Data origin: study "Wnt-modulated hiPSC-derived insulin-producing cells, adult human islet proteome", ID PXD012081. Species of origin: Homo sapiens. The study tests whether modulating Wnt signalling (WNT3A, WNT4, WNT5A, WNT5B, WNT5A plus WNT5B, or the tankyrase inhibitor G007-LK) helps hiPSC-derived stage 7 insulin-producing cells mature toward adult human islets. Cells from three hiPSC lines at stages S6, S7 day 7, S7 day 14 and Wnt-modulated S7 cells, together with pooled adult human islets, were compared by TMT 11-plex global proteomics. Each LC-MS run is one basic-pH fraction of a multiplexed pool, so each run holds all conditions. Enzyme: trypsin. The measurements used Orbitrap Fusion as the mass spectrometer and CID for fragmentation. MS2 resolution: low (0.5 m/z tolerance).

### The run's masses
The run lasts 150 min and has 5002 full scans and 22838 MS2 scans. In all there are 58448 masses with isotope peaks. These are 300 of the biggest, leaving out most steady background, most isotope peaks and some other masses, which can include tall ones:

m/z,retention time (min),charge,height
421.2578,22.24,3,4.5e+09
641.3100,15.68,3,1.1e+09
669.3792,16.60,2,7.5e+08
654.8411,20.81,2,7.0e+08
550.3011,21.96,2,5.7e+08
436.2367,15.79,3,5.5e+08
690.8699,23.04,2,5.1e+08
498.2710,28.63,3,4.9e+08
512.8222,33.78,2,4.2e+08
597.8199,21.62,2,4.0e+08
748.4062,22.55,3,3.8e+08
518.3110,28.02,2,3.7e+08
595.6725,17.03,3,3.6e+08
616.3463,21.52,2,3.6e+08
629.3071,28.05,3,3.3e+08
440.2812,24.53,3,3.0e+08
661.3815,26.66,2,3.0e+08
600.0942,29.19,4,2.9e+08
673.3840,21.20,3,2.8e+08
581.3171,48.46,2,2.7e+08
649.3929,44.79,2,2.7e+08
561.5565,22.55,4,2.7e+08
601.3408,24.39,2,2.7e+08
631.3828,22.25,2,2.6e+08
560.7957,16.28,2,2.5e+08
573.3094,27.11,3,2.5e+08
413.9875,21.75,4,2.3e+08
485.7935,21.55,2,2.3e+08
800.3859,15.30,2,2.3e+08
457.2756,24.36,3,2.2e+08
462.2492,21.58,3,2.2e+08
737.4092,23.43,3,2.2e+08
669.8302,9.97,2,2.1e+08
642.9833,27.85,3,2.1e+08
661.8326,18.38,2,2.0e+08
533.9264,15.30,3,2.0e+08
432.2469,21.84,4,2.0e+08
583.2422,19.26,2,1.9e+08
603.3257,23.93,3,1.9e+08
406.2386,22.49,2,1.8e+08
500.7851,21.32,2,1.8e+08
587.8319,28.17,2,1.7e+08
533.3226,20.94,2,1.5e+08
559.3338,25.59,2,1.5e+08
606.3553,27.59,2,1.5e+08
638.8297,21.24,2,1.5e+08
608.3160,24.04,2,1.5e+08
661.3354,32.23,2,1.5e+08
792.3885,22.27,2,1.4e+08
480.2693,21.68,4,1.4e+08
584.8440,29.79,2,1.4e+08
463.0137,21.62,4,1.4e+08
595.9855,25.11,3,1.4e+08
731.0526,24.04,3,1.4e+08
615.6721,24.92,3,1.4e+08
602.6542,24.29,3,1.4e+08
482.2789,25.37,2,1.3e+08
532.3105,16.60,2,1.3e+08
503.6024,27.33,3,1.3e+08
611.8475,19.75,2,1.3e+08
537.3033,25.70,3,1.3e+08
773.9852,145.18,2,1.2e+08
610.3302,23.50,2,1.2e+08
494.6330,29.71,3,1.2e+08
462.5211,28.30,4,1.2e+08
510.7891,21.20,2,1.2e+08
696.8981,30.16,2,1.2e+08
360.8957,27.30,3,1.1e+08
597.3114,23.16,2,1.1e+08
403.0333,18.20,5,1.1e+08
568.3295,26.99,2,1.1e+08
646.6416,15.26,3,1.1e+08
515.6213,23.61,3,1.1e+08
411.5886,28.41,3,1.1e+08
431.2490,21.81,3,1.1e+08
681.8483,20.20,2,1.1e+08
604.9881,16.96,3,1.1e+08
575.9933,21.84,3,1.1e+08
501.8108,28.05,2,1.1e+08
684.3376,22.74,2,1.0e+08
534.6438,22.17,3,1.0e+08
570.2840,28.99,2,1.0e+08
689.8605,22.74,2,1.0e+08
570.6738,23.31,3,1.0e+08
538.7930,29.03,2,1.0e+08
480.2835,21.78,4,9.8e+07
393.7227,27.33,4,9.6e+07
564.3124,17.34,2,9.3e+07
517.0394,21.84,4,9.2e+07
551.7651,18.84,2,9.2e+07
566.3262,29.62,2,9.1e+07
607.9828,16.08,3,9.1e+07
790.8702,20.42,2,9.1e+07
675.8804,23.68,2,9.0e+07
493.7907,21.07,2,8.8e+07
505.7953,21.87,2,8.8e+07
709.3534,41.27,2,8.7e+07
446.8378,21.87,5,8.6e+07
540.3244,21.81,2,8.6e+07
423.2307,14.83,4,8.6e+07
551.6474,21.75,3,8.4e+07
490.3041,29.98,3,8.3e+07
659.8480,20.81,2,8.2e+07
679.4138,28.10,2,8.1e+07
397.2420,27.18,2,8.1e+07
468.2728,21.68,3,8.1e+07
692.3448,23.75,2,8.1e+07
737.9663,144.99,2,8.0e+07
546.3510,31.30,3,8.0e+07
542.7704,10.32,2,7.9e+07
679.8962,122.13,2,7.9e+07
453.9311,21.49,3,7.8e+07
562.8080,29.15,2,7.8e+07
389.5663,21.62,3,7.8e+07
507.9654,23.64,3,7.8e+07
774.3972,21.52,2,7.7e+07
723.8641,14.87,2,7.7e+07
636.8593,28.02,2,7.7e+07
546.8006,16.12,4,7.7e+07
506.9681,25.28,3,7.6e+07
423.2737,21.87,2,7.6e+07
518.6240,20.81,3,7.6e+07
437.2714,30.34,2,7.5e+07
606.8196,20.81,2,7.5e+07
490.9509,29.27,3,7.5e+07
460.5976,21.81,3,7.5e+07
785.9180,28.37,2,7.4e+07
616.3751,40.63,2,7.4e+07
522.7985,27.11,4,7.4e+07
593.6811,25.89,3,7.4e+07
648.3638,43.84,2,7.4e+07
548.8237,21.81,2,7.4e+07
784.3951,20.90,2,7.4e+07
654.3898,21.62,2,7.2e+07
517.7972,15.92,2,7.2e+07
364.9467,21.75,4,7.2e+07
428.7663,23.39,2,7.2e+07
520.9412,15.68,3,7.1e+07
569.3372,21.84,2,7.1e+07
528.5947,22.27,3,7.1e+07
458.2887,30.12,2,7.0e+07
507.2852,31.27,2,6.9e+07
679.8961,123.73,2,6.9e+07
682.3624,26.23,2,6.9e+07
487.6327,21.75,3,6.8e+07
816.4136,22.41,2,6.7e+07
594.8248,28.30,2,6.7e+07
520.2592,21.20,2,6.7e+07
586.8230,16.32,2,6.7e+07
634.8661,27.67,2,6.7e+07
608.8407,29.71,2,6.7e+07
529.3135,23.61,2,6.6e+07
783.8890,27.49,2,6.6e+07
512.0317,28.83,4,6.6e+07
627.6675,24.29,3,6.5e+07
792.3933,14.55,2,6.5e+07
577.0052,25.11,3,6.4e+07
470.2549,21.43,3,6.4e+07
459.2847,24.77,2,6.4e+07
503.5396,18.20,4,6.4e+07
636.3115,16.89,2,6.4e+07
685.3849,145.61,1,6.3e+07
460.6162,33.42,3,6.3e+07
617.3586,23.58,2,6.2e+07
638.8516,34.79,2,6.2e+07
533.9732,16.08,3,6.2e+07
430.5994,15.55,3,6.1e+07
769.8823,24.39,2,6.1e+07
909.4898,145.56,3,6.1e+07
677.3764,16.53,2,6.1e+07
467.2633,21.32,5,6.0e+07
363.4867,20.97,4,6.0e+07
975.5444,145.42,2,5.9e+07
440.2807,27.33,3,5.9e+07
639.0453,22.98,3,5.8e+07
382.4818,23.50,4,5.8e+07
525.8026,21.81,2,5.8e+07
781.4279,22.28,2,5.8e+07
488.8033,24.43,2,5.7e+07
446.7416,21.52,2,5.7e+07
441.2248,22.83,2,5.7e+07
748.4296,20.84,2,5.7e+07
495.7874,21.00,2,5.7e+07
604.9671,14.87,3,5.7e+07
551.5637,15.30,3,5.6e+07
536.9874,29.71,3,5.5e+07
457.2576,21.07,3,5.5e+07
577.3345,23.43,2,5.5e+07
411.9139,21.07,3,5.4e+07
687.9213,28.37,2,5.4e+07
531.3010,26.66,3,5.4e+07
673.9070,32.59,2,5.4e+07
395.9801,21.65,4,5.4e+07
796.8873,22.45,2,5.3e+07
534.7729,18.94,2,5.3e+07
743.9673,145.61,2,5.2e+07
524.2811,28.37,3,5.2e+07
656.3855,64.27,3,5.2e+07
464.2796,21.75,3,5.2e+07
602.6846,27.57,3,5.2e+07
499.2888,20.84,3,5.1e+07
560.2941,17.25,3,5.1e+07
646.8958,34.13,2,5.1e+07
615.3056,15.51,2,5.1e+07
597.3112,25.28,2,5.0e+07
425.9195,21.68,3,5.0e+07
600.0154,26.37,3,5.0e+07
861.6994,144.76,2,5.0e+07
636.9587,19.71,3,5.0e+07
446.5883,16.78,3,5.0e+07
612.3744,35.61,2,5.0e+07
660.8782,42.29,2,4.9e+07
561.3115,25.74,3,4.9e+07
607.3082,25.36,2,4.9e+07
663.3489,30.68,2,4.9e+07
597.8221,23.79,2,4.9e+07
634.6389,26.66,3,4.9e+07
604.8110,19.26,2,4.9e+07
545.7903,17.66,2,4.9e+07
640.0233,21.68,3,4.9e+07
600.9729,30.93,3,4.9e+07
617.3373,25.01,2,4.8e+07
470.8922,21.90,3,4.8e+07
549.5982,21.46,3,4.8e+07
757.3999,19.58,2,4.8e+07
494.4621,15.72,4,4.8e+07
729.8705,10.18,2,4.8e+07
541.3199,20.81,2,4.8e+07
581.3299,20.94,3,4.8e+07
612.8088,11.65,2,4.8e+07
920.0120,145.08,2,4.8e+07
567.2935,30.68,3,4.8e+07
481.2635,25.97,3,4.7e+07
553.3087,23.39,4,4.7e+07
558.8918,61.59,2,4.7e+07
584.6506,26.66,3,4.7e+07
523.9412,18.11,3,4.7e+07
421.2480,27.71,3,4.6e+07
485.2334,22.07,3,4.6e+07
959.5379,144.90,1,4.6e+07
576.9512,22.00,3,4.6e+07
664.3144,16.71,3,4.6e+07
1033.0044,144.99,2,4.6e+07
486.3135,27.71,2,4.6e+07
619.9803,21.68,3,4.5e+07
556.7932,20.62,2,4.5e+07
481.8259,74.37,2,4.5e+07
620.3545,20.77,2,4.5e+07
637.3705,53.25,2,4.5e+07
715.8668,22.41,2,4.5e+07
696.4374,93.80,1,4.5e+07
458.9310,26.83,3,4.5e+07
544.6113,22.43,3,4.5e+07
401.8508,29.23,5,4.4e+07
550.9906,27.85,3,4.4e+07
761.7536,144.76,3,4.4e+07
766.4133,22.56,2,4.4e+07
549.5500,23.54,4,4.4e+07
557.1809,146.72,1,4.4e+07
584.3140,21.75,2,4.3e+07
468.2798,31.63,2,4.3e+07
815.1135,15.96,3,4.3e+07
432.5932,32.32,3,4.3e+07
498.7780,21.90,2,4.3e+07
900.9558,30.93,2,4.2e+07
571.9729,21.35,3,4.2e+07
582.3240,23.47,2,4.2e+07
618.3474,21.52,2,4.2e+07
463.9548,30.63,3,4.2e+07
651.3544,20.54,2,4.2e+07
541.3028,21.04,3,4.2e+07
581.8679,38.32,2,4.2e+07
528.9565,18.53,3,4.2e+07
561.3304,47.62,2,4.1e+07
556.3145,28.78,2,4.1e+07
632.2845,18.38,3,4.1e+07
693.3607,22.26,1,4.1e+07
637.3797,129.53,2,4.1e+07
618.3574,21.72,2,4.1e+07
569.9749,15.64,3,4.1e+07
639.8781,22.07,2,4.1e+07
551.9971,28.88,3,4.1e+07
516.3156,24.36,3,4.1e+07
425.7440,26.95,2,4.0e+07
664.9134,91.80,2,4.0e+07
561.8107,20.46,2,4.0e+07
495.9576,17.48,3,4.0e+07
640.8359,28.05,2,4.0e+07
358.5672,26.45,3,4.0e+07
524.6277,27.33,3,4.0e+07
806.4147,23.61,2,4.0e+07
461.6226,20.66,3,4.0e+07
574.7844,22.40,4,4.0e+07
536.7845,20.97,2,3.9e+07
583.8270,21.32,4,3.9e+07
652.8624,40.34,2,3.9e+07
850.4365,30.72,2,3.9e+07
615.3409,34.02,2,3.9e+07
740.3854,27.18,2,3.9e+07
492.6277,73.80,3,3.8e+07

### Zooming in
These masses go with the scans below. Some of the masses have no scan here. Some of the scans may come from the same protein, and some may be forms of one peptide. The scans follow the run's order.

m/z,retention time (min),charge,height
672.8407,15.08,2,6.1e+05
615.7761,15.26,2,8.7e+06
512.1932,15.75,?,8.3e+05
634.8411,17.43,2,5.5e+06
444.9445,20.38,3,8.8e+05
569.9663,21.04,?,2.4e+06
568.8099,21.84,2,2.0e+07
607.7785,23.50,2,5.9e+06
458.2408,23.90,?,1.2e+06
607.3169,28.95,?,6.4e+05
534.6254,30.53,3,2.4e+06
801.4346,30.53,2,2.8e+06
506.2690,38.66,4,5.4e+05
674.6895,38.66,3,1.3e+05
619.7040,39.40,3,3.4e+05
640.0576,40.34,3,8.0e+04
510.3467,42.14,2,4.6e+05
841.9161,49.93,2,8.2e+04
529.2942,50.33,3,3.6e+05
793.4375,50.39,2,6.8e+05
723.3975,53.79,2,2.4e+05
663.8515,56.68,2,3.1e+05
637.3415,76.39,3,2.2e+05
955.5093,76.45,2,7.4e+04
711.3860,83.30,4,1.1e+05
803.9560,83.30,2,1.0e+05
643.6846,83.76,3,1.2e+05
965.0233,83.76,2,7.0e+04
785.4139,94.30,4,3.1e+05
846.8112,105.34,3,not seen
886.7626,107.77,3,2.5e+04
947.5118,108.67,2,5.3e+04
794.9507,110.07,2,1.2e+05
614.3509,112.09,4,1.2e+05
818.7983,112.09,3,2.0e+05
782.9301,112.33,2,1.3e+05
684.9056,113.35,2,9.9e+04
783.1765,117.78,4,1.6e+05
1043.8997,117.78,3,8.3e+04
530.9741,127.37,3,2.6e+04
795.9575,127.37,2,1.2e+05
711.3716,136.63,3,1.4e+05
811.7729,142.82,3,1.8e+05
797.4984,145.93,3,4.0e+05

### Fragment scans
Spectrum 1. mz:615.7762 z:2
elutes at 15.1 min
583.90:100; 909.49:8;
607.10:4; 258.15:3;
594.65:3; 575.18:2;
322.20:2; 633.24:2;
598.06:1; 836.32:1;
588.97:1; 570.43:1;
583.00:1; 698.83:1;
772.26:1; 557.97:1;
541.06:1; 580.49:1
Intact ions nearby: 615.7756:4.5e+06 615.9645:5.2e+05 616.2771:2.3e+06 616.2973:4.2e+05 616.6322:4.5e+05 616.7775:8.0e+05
Candidate sequences:
- (+229.16)-C(+57.02)NEFEM(+15.99)R	strong, 90%
Source protein: 1-phosphatidylinositol 4,5-bisphosphate phosphodiesterase gamma-1 (PLCG1, P19174)
Fragment ions: 322.20 (y2), 909.49 (b5)

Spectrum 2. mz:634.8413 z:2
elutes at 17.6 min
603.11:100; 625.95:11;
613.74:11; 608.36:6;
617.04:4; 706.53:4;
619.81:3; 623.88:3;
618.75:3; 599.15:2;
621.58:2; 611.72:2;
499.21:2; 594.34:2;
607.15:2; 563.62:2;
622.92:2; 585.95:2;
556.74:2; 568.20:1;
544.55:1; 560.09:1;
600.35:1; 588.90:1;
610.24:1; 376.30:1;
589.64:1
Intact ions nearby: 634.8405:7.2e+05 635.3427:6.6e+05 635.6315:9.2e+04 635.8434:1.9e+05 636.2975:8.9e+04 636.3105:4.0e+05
Candidate sequences:
- (+229.16)-M(+15.99)ADVAC(+57.02)K(+229.16)	very weak, 35%
- (+229.16)-M(+15.99)DAVC(+57.02)AK(+229.16)	very weak, 5%
Source protein: Protein Wnt-5b (WNT5B, Q9H1J7), if the peptide is right
Fragment ions for the first candidate: 625.95 (prec-H2O²⁺), 706.53 (y4)

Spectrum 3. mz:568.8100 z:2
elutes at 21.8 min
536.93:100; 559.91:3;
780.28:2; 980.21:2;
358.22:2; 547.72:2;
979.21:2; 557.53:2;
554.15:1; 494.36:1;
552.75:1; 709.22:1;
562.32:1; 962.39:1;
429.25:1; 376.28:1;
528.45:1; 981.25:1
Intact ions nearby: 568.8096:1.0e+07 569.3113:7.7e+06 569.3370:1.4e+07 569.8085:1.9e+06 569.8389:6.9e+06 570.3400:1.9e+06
Candidate sequences:
- (+229.16)-QAC(+57.02)M(+15.99)LIR	strong, 90%
Source protein: Armadillo repeat-containing protein 6 (ARMC6, Q6NXE6)
Fragment ions: 559.91 (prec-H2O²⁺)

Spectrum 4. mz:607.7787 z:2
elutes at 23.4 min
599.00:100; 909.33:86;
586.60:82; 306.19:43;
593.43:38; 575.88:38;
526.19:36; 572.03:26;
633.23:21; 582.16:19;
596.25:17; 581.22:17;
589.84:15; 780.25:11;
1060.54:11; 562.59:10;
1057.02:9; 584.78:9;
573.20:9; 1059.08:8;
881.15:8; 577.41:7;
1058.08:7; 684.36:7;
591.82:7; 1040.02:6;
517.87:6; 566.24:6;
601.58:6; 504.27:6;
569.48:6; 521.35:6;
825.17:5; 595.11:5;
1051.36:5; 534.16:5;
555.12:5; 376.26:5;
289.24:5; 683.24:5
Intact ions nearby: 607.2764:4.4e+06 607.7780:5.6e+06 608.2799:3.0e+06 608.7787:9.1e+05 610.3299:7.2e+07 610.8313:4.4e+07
Candidate sequences:
- (+229.16)-C(+57.02)NEFEMR	very strong, 99%
Source protein: 1-phosphatidylinositol 4,5-bisphosphate phosphodiesterase gamma-1 (PLCG1, P19174)
Fragment ions: 306.19 (y2), 504.27 (b2), 582.16 (y4), 599.00 (prec-H2O²⁺), 633.23 (b3), 780.25 (b4), 825.17 (y6), 909.33 (b5)

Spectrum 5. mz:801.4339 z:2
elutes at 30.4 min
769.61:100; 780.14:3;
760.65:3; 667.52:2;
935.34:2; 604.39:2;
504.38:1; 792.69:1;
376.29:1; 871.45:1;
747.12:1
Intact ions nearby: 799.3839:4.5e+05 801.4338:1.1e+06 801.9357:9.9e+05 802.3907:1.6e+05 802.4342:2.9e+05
Candidate sequences:
- (+229.16)-ASSEM(+15.99)ALYQK(+229.16)	strong, 90%
Source protein: Mitochondrial inner membrane protein OXA1L (OXA1L, Q15070)
Fragment ions: 376.29 (y1), 504.38 (y2), 667.52 (y3)

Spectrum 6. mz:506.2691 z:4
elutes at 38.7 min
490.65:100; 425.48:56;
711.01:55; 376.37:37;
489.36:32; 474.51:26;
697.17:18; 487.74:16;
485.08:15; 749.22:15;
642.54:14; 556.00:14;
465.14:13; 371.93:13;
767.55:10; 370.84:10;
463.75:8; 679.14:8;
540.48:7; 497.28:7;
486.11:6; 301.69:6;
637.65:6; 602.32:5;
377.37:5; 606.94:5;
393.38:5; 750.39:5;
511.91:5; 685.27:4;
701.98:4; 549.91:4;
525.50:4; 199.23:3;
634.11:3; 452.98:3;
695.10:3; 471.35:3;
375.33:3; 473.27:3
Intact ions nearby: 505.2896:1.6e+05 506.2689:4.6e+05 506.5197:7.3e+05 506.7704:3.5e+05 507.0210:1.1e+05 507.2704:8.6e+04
Candidate sequences:
- (+229.16)-QM(+15.99)EDYHYAHLIK(+229.16)	very strong, 99%
Source protein: Dedicator of cytokinesis protein 1 (DOCK1, Q14185)
Fragment ions: 301.69 (y3²⁺), 376.37 (y1), 377.37 (y1 iso1), 425.48 (y8³⁺), 463.75 (y9³⁺), 471.35 (y2-H2O), 474.51 (b9³⁺), 487.74 (y6²⁺), 489.36 (y2), 556.00 (y7²⁺), 602.32 (y3), 606.94 (b7²⁺), 642.54 (b8²⁺), 695.10 (y9²⁺), 711.01 (b9²⁺), 749.22 (b4), 750.39 (b4 iso1), 767.55 (b10²⁺)

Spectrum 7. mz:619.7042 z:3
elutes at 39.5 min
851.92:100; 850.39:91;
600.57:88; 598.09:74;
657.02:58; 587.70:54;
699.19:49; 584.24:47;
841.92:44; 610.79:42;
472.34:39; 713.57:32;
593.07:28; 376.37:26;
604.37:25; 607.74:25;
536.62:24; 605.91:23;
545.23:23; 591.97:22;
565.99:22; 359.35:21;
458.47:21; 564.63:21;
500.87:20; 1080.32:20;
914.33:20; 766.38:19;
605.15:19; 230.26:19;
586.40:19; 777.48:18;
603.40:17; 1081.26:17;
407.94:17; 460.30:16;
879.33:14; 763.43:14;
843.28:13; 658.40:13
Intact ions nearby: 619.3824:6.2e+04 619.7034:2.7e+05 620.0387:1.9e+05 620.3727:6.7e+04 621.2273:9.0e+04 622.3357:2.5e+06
Candidate sequences:
- (+229.16)-K(+229.16)VQEGAQILQER	very strong, 99%
Source protein: E3 ubiquitin-protein ligase TRIM62 (TRIM62, Q9BVG3)
Fragment ions: 407.94 (b3²⁺), 472.34 (b4²⁺), 500.87 (b5²⁺), 536.62 (b6²⁺), 545.23 (y4), 586.40 (y10²⁺), 600.57 (b7²⁺), 657.02 (b8²⁺), 658.40 (y5), 713.57 (b9²⁺), 777.48 (b10²⁺), 841.92 (b11²⁺), 914.33 (y8)

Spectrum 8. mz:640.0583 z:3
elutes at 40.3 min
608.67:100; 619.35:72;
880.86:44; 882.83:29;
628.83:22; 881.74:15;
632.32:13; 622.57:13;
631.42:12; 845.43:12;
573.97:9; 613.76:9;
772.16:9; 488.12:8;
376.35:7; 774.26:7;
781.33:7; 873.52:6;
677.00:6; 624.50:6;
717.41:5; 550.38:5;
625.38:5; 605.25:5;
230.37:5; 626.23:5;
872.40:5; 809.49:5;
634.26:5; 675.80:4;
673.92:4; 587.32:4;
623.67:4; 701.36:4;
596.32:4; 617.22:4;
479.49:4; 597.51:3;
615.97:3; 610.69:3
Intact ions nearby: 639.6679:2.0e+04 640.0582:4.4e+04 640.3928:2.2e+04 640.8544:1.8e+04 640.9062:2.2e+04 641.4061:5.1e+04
Candidate sequences:
- (+229.16)-AALSENEQLK(+229.16)K(+229.16)	strong, 90%
Source protein: Cyclic AMP-dependent transcription factor ATF-6 alpha (ATF6, P18850)
Fragment ions: 376.35 (y1), 673.92 (y7²⁺), 701.36 (b5), 717.41 (y8²⁺), 772.16 (b10²⁺), 774.26 (y9²⁺), 809.49 (y10²⁺)

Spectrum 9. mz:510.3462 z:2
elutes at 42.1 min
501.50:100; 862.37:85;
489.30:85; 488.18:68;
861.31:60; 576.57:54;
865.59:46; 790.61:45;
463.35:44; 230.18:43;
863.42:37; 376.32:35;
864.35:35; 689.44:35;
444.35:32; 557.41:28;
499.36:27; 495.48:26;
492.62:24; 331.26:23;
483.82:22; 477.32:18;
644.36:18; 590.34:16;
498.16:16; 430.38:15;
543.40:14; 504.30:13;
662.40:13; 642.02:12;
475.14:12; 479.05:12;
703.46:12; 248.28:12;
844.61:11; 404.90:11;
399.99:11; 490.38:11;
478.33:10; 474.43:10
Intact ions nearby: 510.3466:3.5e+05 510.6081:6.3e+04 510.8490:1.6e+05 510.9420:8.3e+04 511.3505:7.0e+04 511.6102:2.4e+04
Candidate sequences: no confident match

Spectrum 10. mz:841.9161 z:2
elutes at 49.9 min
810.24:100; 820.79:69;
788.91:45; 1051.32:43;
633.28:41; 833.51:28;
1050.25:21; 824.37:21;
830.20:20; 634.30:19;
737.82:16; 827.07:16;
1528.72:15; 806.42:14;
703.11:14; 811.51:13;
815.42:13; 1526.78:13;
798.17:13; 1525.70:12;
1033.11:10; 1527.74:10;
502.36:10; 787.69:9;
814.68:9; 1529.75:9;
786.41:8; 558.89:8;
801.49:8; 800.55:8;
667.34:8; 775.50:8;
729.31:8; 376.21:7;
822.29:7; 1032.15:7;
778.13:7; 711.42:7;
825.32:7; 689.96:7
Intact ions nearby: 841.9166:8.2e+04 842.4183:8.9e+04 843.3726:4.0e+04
Candidate sequences:
- (+229.16)-C(+57.02)QDGYYGFSK(+229.16)	very strong, 99%
Source protein: Multiple epidermal growth factor-like domains protein 9 (MEGF9, Q9H1U4)
Fragment ions: 376.21 (y1), 633.28 (b3), 634.30 (b3 iso1), 667.34 (y4), 689.96 (b4), 830.20 (y5), 1032.15 (y7-H2O), 1050.25 (y7)

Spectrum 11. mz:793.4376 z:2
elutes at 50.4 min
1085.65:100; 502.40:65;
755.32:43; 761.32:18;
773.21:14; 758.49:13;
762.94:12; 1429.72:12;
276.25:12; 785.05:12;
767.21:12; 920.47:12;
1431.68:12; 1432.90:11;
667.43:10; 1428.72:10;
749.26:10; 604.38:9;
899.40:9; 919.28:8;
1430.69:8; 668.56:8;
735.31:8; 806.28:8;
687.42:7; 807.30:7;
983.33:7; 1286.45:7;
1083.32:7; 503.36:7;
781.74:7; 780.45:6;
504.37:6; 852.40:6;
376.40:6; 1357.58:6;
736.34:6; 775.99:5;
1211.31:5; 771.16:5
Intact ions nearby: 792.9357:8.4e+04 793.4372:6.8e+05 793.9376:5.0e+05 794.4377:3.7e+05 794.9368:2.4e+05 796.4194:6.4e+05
Candidate sequences:
- (+229.16)-ASSEMALYQK(+229.16)	strong, 90%
Source protein: Mitochondrial inner membrane protein OXA1L (OXA1L, Q15070)
Fragment ions: 376.40 (y1), 604.38 (b4), 667.43 (y3), 735.31 (b5), 780.45 (y4), 806.28 (b6), 919.28 (b7)

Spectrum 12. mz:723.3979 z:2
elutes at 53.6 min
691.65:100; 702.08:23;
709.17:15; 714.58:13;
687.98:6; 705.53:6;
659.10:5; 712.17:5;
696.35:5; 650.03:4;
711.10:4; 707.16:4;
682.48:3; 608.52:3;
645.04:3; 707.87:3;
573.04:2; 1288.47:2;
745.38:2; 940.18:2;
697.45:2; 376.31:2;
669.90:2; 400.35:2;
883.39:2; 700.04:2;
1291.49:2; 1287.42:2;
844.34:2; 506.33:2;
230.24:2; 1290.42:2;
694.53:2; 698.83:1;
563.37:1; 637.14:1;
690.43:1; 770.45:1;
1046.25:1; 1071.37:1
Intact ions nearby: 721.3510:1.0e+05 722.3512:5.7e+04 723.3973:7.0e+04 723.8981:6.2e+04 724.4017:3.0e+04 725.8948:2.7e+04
Candidate sequences:
- (+229.16)-AVYSSWM(+15.99)K(+229.16)	strong, 90%
Source protein: Peroxisomal trans-2-enoyl-CoA reductase (PECR, Q9BY49)
Fragment ions: 691.65 (y3-H2O), 709.17 (y3), 714.58 (prec-H2O²⁺)

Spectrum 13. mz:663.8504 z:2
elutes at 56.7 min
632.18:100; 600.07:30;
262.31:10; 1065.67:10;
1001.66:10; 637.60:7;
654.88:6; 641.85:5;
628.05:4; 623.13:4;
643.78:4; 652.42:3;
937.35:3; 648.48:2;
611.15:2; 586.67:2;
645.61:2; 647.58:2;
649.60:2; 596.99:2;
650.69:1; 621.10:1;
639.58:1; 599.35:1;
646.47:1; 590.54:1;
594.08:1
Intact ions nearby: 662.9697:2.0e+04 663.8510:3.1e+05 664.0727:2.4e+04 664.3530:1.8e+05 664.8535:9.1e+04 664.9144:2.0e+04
Candidate sequences:
- (+229.16)-LSM(+15.99)M(+15.99)LLDSR	weak, 60%
Source protein: Nucleolar protein 6 (NOL6, Q9H6R4), if the peptide is right
Fragment ions: 262.31 (y2), 654.88 (prec-H2O²⁺), 1065.67 (b7)

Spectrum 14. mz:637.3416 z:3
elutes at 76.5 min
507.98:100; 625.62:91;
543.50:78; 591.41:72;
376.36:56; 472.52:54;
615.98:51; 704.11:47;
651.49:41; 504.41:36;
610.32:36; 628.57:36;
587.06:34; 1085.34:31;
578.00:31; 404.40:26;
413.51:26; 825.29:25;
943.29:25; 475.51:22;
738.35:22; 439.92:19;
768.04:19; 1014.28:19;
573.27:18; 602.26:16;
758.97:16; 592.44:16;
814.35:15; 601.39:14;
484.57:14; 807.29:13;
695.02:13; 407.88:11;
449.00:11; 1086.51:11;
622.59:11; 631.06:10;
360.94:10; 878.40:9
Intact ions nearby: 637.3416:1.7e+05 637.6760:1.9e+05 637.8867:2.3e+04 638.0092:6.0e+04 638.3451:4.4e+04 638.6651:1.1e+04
Candidate sequences:
- (+229.16)-EAVVWEAASM(+15.99)SQK(+229.16)	very strong, 99%
Source protein: Nucleolar protein 6 (NOL6, Q9H6R4)
Fragment ions: 376.36 (y1), 407.88 (b5²⁺), 413.51 (y5²⁺), 439.92 (y6-H2O²⁺), 449.00 (y6²⁺), 472.52 (b6²⁺), 484.57 (y7²⁺), 504.41 (y2), 507.98 (b7²⁺), 543.50 (b8²⁺), 573.27 (y3-H2O), 578.00 (b9-H2O²⁺), 587.06 (b9²⁺), 591.41 (y3), 592.44 (y3 iso1), 610.32 (b4-H2O), 628.57 (b4), 651.49 (b10-H2O²⁺), 695.02 (b11-H2O²⁺), 704.11 (b11²⁺), 738.35 (y4), 758.97 (b12-H2O²⁺), 807.29 (y5-H2O), 814.35 (b5), 825.29 (y5), 943.29 (b6), 1085.34 (b8), 1086.51 (b8 iso1)

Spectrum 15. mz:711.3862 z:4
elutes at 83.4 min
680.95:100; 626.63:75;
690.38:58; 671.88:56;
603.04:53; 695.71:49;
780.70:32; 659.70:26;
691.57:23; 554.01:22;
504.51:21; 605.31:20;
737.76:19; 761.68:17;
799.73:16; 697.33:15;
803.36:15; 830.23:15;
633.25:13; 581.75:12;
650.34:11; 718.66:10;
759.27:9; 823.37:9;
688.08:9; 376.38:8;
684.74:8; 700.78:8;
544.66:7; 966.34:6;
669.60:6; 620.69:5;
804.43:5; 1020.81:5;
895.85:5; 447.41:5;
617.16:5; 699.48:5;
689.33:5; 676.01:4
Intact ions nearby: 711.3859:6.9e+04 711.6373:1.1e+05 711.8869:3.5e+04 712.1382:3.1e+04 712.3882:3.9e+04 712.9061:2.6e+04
Candidate sequences:
- (+229.16)-K(+229.16)LC(+57.02)QLYQEHM(+15.99)AYIGEGAK(+229.16)	very strong, 99%
Source protein: Protein Wnt-5b (WNT5B, Q9H1J7)
Fragment ions: 376.38 (y1), 447.41 (y2), 504.51 (y3), 603.04 (b10³⁺), 626.63 (b11³⁺), 633.25 (y4), 680.95 (b12³⁺), 690.38 (y5), 691.57 (y5 iso1), 697.33 (b7²⁺), 718.66 (b13³⁺), 761.68 (b8²⁺), 780.70 (b15³⁺), 799.73 (b16³⁺), 803.36 (y6), 804.43 (y6 iso1), 823.37 (b17³⁺), 830.23 (b9²⁺), 966.34 (y7), 1020.81 (b12²⁺)

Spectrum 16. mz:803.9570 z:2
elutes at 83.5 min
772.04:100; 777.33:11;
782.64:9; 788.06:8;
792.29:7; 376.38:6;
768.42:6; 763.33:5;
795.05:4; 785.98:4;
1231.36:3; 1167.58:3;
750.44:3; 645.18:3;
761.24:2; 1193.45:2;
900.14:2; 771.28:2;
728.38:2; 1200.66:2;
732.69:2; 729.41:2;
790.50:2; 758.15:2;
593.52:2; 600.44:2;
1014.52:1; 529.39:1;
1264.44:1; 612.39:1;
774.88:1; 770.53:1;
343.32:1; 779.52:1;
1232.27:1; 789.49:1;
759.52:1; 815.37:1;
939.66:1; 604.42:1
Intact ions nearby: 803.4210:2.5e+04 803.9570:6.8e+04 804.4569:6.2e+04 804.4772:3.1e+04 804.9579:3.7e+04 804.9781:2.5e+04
Candidate sequences:
- (+229.16)-LWAQM(+15.99)QIDK(+229.16)	strong, 90%
Source protein: Ran-binding protein 3 (RANBP3, Q9H6Z4)
Fragment ions: 376.38 (y1), 795.05 (prec-H2O²⁺)

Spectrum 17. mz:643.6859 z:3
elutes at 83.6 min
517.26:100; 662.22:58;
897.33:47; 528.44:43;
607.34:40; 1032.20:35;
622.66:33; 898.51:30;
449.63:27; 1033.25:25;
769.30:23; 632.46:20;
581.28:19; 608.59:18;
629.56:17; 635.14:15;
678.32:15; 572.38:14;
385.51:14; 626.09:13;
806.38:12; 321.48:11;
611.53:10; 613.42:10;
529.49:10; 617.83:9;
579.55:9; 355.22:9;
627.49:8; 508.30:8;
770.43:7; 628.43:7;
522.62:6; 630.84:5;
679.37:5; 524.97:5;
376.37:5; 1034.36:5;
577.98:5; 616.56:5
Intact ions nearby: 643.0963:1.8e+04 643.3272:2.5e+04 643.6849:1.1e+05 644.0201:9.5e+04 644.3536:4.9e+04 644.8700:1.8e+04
Candidate sequences:
- (+229.16)-QGLLQQPEQAPFTSR	strong, 90%
Source protein: Isoform 5 of Probable E3 ubiquitin-protein ligase HECTD4 (HECTD4, Q9Y4D8-5)
Fragment ions: 517.26 (y9²⁺), 528.44 (b3), 529.49 (b3 iso1), 581.28 (y10²⁺), 607.34 (y5), 613.42 (a4), 662.22 (b10²⁺), 678.32 (y6), 679.37 (y6 iso1), 769.30 (b5), 770.43 (b5 iso1), 806.38 (y7), 897.33 (b6), 898.51 (b6 iso1), 1032.20 (y9), 1033.25 (y9 iso1)

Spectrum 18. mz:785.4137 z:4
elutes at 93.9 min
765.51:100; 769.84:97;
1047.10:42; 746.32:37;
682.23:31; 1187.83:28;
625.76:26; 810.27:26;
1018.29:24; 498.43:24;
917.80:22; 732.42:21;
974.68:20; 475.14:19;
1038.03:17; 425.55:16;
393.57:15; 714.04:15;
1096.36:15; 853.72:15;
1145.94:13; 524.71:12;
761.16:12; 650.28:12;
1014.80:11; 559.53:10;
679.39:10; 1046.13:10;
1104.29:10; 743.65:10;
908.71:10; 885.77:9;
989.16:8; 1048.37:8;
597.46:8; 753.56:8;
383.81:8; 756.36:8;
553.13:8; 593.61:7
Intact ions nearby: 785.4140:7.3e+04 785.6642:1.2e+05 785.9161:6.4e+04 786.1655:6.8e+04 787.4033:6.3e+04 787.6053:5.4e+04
Candidate sequences:
- (+229.16)-M(+15.99)K(+229.16)DVPGFLQQSQNSGPGQPAVWHR	very strong, 99%
Source protein: 26S proteasome non-ATPase regulatory subunit 13 (PSMD13, Q9UNM6)
Fragment ions: 425.55 (b3²⁺), 475.14 (b4²⁺), 498.43 (y3), 553.13 (y10²⁺), 597.46 (y4), 625.76 (b7²⁺), 682.23 (b8²⁺), 746.32 (b9²⁺), 761.16 (y14²⁺), 765.51 (y6), 810.27 (b10²⁺), 853.72 (b11²⁺), 908.71 (b12-H2O²⁺), 917.80 (b12²⁺), 974.68 (b13²⁺), 989.16 (b23³⁺), 1018.29 (b14²⁺), 1096.36 (y20²⁺), 1145.94 (y21²⁺), 1187.83 (b18²⁺)

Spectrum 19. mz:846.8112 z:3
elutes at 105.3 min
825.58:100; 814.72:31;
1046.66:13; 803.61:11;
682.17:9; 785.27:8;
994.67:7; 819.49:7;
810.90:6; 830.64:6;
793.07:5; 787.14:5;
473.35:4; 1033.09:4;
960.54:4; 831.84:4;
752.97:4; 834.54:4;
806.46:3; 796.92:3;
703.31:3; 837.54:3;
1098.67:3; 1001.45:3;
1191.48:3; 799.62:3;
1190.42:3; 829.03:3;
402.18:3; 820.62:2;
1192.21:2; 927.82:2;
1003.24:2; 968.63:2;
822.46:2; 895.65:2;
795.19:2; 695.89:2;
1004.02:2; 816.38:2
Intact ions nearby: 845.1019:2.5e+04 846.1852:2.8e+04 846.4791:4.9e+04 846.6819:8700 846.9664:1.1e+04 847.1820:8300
Candidate sequences:
- (+229.16)-ILEQYEK(+229.16)PLSEM(+15.99)EPK(+229.16) at M+1	weak, 45%
Source protein: Rho guanine nucleotide exchange factor 10 (ARHGEF10, O15013), if the peptide is right
Fragment ions: 473.35 (y2), 682.17 (b7²⁺), 787.14 (b9²⁺), 830.64 (b10²⁺)

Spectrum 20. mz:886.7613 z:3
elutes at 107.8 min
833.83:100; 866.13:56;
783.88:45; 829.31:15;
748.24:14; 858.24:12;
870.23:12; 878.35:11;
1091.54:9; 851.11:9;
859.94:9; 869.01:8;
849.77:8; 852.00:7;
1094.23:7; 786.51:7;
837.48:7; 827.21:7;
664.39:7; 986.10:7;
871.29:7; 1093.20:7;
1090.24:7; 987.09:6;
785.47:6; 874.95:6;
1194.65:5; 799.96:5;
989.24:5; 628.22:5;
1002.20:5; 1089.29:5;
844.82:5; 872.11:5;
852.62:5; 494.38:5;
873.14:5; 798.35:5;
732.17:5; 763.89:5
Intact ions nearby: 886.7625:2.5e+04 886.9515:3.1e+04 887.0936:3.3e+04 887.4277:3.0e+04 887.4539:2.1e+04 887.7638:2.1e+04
Candidate sequences:
- (+229.16)-NNFYSSQGIVDDSGSTSFM(+15.99)K(+229.16)	very weak, 20%
- (+229.16)-TITPC(+57.02)ISSP(+15.99)C(+57.02)APAAPC(+57.02)TPC(+57.02)VPR	very weak, 10%
- (+229.16)-TITPC(+57.02)ISSPC(+57.02)AP(+15.99)AAPC(+57.02)TPC(+57.02)VPR	very weak, 10%
- (+229.16)-TITPC(+57.02)ISSPC(+57.02)APAAP(+15.99)C(+57.02)TPC(+57.02)VPR	very weak, 5%
Fragment ions for the first candidate: 785.47 (b12²⁺), 829.31 (b13²⁺), 837.48 (b5-H2O), 858.24 (y5)

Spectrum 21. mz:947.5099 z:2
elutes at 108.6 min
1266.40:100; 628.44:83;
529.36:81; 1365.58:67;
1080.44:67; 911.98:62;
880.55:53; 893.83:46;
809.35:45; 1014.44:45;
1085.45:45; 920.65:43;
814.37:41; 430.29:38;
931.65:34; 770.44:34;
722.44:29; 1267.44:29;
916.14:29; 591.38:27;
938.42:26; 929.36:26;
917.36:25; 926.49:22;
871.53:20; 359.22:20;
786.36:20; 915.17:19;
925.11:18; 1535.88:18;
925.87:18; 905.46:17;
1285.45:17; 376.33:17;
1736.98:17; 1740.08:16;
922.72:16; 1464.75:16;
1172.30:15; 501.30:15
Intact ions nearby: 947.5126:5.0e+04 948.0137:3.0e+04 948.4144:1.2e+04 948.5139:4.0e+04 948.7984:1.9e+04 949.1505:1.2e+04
Against scan 14, the neutral mass is about 16.00 Da lighter. Recurring here: that scan's b4, b5, b8, y1 and y3. Shifted by that mass: scan 14's y4 to 722.44, y5 to 809.35.
Candidate sequences:
- (+229.16)-EAVVWEAASMSQK(+229.16)	very strong, 99%
Source protein: Nucleolar protein 6 (NOL6, Q9H6R4)
Fragment ions: 359.22 (b1), 376.33 (y1), 430.29 (b2), 501.30 (a3), 529.36 (b3), 591.38 (y3), 628.44 (b4), 722.44 (y4), 786.36 (a5), 809.35 (y5), 814.37 (b5), 880.55 (y6), 938.42 (prec-H2O²⁺), 1014.44 (b7), 1080.44 (y8), 1085.45 (b8), 1172.30 (b9), 1266.40 (y9), 1267.44 (y9 iso1), 1285.45 (b10-H2O), 1365.58 (y10), 1464.75 (y11), 1535.88 (y12)

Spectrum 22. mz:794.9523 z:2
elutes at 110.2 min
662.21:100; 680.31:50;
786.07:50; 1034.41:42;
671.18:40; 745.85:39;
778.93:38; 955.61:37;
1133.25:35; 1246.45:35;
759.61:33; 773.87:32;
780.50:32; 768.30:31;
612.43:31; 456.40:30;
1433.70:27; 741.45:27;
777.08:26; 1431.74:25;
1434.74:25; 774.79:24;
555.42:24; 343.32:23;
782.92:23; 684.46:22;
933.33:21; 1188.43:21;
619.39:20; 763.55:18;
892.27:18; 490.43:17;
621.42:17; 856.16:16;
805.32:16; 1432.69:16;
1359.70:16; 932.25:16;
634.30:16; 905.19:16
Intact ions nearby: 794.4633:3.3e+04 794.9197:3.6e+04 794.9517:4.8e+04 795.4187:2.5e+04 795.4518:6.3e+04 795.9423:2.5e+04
Candidate sequences:
- (+229.16)-LIVSC(+57.02)EQEILR	strong, 90%
Source protein: Ankyrin repeat domain-containing protein 11 (ANKRD11, Q6UB99)
Fragment ions: 343.32 (b1), 456.40 (b2), 555.42 (b3), 786.07 (prec-H2O²⁺), 1034.41 (y8), 1133.25 (y9), 1188.43 (b8), 1246.45 (y10)

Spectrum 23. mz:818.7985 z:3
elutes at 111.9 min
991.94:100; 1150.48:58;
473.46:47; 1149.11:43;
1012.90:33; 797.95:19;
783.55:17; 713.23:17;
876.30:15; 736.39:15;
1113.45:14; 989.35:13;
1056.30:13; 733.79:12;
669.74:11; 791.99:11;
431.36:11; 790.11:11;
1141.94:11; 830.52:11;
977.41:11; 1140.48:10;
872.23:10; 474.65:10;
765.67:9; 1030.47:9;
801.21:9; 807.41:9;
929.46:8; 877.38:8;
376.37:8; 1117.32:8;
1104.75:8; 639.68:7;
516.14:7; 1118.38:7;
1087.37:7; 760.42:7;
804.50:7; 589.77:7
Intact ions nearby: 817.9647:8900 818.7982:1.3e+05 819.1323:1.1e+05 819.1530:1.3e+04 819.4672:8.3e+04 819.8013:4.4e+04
Candidate sequences:
- (+229.16)-NSPGQYIQC(+57.02)FTVK(+229.16)PK(+229.16)	very strong, 99%
Source protein: Dedicator of cytokinesis protein 1 (DOCK1, Q14185)
Fragment ions: 376.37 (y1), 473.46 (y2), 474.65 (y2 iso1), 516.14 (y5²⁺), 589.77 (y6²⁺), 639.68 (b9²⁺), 713.23 (b5), 733.79 (y8²⁺), 790.11 (y9²⁺), 830.52 (y3), 876.30 (b6), 877.38 (b6 iso1), 929.46 (y4), 989.35 (b7), 991.94 (b13²⁺), 1012.90 (y13²⁺), 1030.47 (y5), 1056.30 (y14²⁺), 1117.32 (b8)

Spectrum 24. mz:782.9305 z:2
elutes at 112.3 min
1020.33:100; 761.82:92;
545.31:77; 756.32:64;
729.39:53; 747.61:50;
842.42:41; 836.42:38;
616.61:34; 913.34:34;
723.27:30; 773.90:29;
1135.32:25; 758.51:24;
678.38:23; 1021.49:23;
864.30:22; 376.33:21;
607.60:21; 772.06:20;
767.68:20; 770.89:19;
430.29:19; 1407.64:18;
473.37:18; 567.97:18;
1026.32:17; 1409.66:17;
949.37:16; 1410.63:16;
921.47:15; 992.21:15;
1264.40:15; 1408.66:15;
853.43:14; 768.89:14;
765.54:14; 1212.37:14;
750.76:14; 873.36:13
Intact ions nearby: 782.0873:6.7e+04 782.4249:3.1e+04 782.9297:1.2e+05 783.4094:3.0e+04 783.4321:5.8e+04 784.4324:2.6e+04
Candidate sequences:
- (+229.16)-AEDAIIALSNYR	very strong, 99%
Source protein: Phosphatidylinositol-3,5-bisphosphate 3-phosphatase MTMR3 (MTMR3, Q13615)
Fragment ions: 430.29 (b2), 545.31 (b3), 723.27 (y6), 729.39 (b5), 773.90 (prec-H2O²⁺), 836.42 (y7), 842.42 (b6), 913.34 (b7), 949.37 (y8), 1020.33 (y9), 1021.49 (y9 iso1), 1026.32 (b8), 1135.32 (y10), 1264.40 (y11)

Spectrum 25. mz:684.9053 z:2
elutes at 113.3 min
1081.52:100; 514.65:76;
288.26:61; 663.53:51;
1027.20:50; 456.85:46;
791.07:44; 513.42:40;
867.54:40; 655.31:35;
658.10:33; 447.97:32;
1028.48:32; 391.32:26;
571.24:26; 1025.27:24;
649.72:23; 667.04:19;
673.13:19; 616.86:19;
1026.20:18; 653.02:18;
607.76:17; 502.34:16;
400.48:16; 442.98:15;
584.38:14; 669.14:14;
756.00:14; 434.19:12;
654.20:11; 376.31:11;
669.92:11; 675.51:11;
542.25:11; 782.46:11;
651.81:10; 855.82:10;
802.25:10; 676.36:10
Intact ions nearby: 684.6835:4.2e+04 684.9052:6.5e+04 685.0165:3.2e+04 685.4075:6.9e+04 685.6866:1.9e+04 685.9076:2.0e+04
Candidate sequences:
- (+229.16)-LLQAPDVDLR	very strong, 99%
Source protein: VPS10 domain-containing receptor SorCS3 (SORCS3, Q9UPU3)
Fragment ions: 288.26 (y2), 502.34 (y4), 584.38 (b3), 655.31 (b4), 867.54 (b6), 1081.52 (b8)

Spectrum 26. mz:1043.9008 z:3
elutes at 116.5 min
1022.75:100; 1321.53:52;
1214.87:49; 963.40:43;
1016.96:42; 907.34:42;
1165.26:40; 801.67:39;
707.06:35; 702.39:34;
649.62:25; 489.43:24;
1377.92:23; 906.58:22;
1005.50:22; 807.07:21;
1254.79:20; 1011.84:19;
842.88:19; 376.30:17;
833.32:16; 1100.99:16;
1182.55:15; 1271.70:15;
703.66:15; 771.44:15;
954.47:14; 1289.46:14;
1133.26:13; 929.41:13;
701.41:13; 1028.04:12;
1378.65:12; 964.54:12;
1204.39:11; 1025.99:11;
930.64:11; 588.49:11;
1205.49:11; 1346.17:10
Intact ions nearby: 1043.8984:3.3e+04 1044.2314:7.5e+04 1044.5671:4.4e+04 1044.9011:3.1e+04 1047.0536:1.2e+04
Candidate sequences:
- (+229.16)-K(+229.16)NPGVGNGDDEAAELM(+15.99)QQVNVLK(+229.16)	very strong, 99%
Source protein: Microtubule-associated protein RP/EB family member 1 (MAPRE1, Q15691)
Fragment ions: 376.30 (y1), 489.43 (y2), 588.49 (y3), 649.62 (b9²⁺), 701.41 (b2), 702.39 (y4), 707.06 (b10²⁺), 771.44 (b11²⁺), 801.67 (y5), 807.07 (b12²⁺), 842.88 (b13²⁺), 907.34 (b14²⁺), 929.41 (y6), 954.47 (b5 or b15-H2O²⁺), 963.40 (b15²⁺), 1011.84 (b6), 1028.04 (b16-H2O²⁺), 1100.99 (b17²⁺), 1165.26 (b18²⁺), 1182.55 (b8), 1214.87 (b19²⁺), 1271.70 (b20²⁺), 1321.53 (b21²⁺), 1377.92 (b22²⁺)

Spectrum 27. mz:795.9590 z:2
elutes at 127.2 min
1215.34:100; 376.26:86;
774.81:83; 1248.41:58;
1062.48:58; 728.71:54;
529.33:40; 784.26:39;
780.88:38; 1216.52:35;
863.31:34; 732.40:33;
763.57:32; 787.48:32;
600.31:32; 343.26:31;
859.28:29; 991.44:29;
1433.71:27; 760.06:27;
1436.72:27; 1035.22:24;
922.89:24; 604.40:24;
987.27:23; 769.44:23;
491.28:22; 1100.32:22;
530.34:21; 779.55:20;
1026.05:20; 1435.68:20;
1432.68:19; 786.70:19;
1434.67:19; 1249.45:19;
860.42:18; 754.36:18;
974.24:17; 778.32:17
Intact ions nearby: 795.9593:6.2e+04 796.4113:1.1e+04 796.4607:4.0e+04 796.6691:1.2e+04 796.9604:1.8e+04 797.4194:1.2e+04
Candidate sequences:
- (+229.16)-LWAQMQIDK(+229.16)	very strong, 99%
Source protein: Ran-binding protein 3 (RANBP3, Q9H6Z4)
Fragment ions: 343.26 (b1), 376.26 (y1), 491.28 (y2), 529.33 (b2), 600.31 (b3), 604.40 (y3), 732.40 (y4), 786.70 (prec-H2O²⁺), 859.28 (b5), 860.42 (b5 iso1), 863.31 (y5), 987.27 (b6), 991.44 (y6), 1062.48 (y7), 1100.32 (b7), 1215.34 (b8), 1216.52 (b8 iso1), 1248.41 (y8), 1249.45 (y8 iso1)

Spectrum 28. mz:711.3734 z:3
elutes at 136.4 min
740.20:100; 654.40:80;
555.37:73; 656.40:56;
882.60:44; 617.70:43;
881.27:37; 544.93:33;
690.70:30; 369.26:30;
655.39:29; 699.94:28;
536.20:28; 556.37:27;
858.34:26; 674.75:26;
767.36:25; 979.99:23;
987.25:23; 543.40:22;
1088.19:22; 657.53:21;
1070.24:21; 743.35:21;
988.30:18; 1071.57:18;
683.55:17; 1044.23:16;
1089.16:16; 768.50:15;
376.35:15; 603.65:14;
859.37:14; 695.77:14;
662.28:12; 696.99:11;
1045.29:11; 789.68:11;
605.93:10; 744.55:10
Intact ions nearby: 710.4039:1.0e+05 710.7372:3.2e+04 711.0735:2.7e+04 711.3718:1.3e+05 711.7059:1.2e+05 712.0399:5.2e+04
Candidate sequences:
- (+229.16)-EALISDETYNIVWGHR	very strong, 99%
Source protein: DGAT1/2-independent enzyme synthesizing storage lipids (TMEM68, Q96MH6)
Fragment ions: 369.26 (y3), 543.40 (b3), 544.93 (b8²⁺), 555.37 (y4), 556.37 (y4 iso1), 654.40 (y5), 655.39 (y5 iso1), 656.40 (b4), 657.53 (b4 iso1), 683.55 (b10²⁺), 695.77 (y11²⁺), 740.20 (b11²⁺), 743.35 (b5), 767.36 (y6), 768.50 (y6 iso1), 789.68 (b12²⁺), 858.34 (b6), 859.37 (b6 iso1), 881.27 (y7), 882.60 (b13²⁺), 979.99 (b15²⁺)

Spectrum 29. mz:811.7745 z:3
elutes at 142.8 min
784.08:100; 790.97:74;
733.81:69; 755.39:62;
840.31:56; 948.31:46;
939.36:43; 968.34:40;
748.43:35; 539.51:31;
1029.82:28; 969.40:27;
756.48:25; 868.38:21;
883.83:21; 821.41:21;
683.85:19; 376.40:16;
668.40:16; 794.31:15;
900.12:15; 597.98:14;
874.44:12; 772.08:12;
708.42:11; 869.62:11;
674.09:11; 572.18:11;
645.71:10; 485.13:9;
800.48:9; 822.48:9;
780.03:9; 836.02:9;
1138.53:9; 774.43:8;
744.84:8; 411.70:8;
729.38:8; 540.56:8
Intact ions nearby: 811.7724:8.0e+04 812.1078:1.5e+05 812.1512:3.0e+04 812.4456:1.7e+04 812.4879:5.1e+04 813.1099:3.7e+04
Candidate sequences:
- (+229.16)-LEHVIFPGAGDEAISEYK(+229.16)	very strong, 99%
Source protein: Dedicator of cytokinesis protein 1 (DOCK1, Q14185)
Fragment ions: 376.40 (y1), 411.70 (b5²⁺), 485.13 (b6²⁺), 539.51 (y2), 540.56 (y2 iso1), 668.40 (y3), 683.85 (b11²⁺), 708.42 (b4), 733.81 (y12²⁺), 755.39 (y4), 756.48 (y4 iso1), 774.43 (b13-H2O²⁺), 821.41 (b5), 822.48 (b5 iso1), 840.31 (b14²⁺), 868.38 (y5), 874.44 (b15-H2O²⁺), 883.83 (b15²⁺), 939.36 (y6), 948.31 (b16²⁺), 968.34 (b6), 969.40 (b6 iso1), 1029.82 (b17²⁺)

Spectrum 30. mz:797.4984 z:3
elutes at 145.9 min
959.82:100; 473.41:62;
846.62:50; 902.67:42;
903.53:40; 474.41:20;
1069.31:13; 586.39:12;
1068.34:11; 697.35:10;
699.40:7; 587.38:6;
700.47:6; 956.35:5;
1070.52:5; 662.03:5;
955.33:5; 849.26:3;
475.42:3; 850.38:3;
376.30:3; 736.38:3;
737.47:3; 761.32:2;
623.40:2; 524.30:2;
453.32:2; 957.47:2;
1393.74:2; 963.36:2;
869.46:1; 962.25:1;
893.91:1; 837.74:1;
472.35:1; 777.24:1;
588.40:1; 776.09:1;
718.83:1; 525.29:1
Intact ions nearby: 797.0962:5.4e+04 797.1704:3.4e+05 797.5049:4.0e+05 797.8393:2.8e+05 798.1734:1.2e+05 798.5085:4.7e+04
Candidate sequences:
- (+229.16)-VTIAQGGVLPN(+0.98)IQAVLLPK(+229.16)	moderate, 80%
Source protein: Histone H2A type 1-D (H2AC7, P20671) (or a close relative), if the peptide is right
Fragment ions: 376.30 (y1), 473.41 (y2), 474.41 (y2 iso1), 586.39 (y3), 662.03 (y10²⁺), 697.35 (b12²⁺), 699.40 (y4), 761.32 (b13²⁺), 846.62 (b15²⁺), 902.67 (b16²⁺), 955.33 (b8), 959.82 (b17²⁺), 1068.34 (b9), 1393.74 (b12)

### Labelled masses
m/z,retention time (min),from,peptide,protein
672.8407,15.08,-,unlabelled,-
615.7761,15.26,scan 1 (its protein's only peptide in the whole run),(+229.16)-C(+57.02)NEFEM(+15.99)R,PLCG1 (rests on one peptide)
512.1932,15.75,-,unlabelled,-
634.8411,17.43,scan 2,(+229.16)-M(+15.99)ADVAC(+57.02)K(+229.16) (only a guess),"WNT5B, if the peptide is right"
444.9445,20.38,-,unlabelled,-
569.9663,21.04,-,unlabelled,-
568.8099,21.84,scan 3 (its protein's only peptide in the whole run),(+229.16)-QAC(+57.02)M(+15.99)LIR,ARMC6 (rests on one peptide)
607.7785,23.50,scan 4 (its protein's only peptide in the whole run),(+229.16)-C(+57.02)NEFEMR,PLCG1 (rests on one peptide)
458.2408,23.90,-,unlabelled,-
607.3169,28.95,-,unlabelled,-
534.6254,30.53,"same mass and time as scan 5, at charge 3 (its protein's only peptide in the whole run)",(+229.16)-ASSEM(+15.99)ALYQK(+229.16),OXA1L (rests on one peptide)
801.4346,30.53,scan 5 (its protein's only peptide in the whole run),(+229.16)-ASSEM(+15.99)ALYQK(+229.16),OXA1L (rests on one peptide)
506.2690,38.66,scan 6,(+229.16)-QM(+15.99)EDYHYAHLIK(+229.16),DOCK1
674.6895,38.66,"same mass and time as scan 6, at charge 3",(+229.16)-QM(+15.99)EDYHYAHLIK(+229.16),DOCK1
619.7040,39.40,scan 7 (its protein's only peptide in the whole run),(+229.16)-K(+229.16)VQEGAQILQER,TRIM62 (rests on one peptide)
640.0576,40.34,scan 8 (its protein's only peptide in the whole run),(+229.16)-AALSENEQLK(+229.16)K(+229.16),ATF6 (rests on one peptide)
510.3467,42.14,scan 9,unlabelled,-
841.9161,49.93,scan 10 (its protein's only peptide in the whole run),(+229.16)-C(+57.02)QDGYYGFSK(+229.16),MEGF9 (rests on one peptide)
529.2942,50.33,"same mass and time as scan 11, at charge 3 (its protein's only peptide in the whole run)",(+229.16)-ASSEMALYQK(+229.16),OXA1L (rests on one peptide)
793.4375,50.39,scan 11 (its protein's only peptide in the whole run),(+229.16)-ASSEMALYQK(+229.16),OXA1L (rests on one peptide)
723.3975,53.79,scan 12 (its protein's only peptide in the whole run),(+229.16)-AVYSSWM(+15.99)K(+229.16),PECR (rests on one peptide)
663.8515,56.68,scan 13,(+229.16)-LSM(+15.99)M(+15.99)LLDSR (uncertain),"NOL6, if the peptide is right"
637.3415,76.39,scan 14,(+229.16)-EAVVWEAASM(+15.99)SQK(+229.16),NOL6
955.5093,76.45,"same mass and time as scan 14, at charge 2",(+229.16)-EAVVWEAASM(+15.99)SQK(+229.16),NOL6
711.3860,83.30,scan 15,(+229.16)-K(+229.16)LC(+57.02)QLYQEHM(+15.99)AYIGEGAK(+229.16),WNT5B
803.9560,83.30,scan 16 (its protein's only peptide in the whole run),(+229.16)-LWAQM(+15.99)QIDK(+229.16),RANBP3 (rests on one peptide)
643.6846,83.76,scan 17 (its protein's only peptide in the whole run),(+229.16)-QGLLQQPEQAPFTSR,HECTD4 (rests on one peptide)
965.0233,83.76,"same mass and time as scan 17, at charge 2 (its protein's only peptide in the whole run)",(+229.16)-QGLLQQPEQAPFTSR,HECTD4 (rests on one peptide)
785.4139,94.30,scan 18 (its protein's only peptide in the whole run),(+229.16)-M(+15.99)K(+229.16)DVPGFLQQSQNSGPGQPAVWHR,PSMD13 (rests on one peptide)
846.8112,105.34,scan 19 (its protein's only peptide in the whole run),(+229.16)-ILEQYEK(+229.16)PLSEM(+15.99)EPK(+229.16) at M+1 (only a guess),"ARHGEF10, if the peptide is right (rests on one peptide)"
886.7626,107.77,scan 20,(+229.16)-NNFYSSQGIVDDSGSTSFM(+15.99)K(+229.16) (only a guess),-
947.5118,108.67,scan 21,(+229.16)-EAVVWEAASMSQK(+229.16),NOL6
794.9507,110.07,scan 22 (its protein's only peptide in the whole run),(+229.16)-LIVSC(+57.02)EQEILR,ANKRD11 (rests on one peptide)
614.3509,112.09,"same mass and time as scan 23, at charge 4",(+229.16)-NSPGQYIQC(+57.02)FTVK(+229.16)PK(+229.16),DOCK1
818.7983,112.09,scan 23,(+229.16)-NSPGQYIQC(+57.02)FTVK(+229.16)PK(+229.16),DOCK1
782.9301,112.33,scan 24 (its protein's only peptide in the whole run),(+229.16)-AEDAIIALSNYR,MTMR3 (rests on one peptide)
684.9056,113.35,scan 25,(+229.16)-LLQAPDVDLR,SORCS3
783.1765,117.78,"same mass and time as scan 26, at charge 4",(+229.16)-K(+229.16)NPGVGNGDDEAAELM(+15.99)QQVNVLK(+229.16),MAPRE1
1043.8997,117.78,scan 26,(+229.16)-K(+229.16)NPGVGNGDDEAAELM(+15.99)QQVNVLK(+229.16),MAPRE1
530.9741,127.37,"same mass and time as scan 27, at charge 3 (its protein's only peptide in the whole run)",(+229.16)-LWAQMQIDK(+229.16),RANBP3 (rests on one peptide)
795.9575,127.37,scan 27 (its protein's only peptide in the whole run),(+229.16)-LWAQMQIDK(+229.16),RANBP3 (rests on one peptide)
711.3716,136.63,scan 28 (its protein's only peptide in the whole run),(+229.16)-EALISDETYNIVWGHR,TMEM68 (rests on one peptide)
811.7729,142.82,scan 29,(+229.16)-LEHVIFPGAGDEAISEYK(+229.16),DOCK1
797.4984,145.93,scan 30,(+229.16)-VTIAQGGVLPN(+0.98)IQAVLLPK(+229.16) (uncertain),"H2AC7 (or a close relative), if the peptide is right"

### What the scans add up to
- Scans 6, 23 and 29: 3 peptides of Dedicator of cytokinesis protein 1 (DOCK1, Q14185). These scans cover residues 462-479, 941-952 and 1396-1410 of its 1865 residues.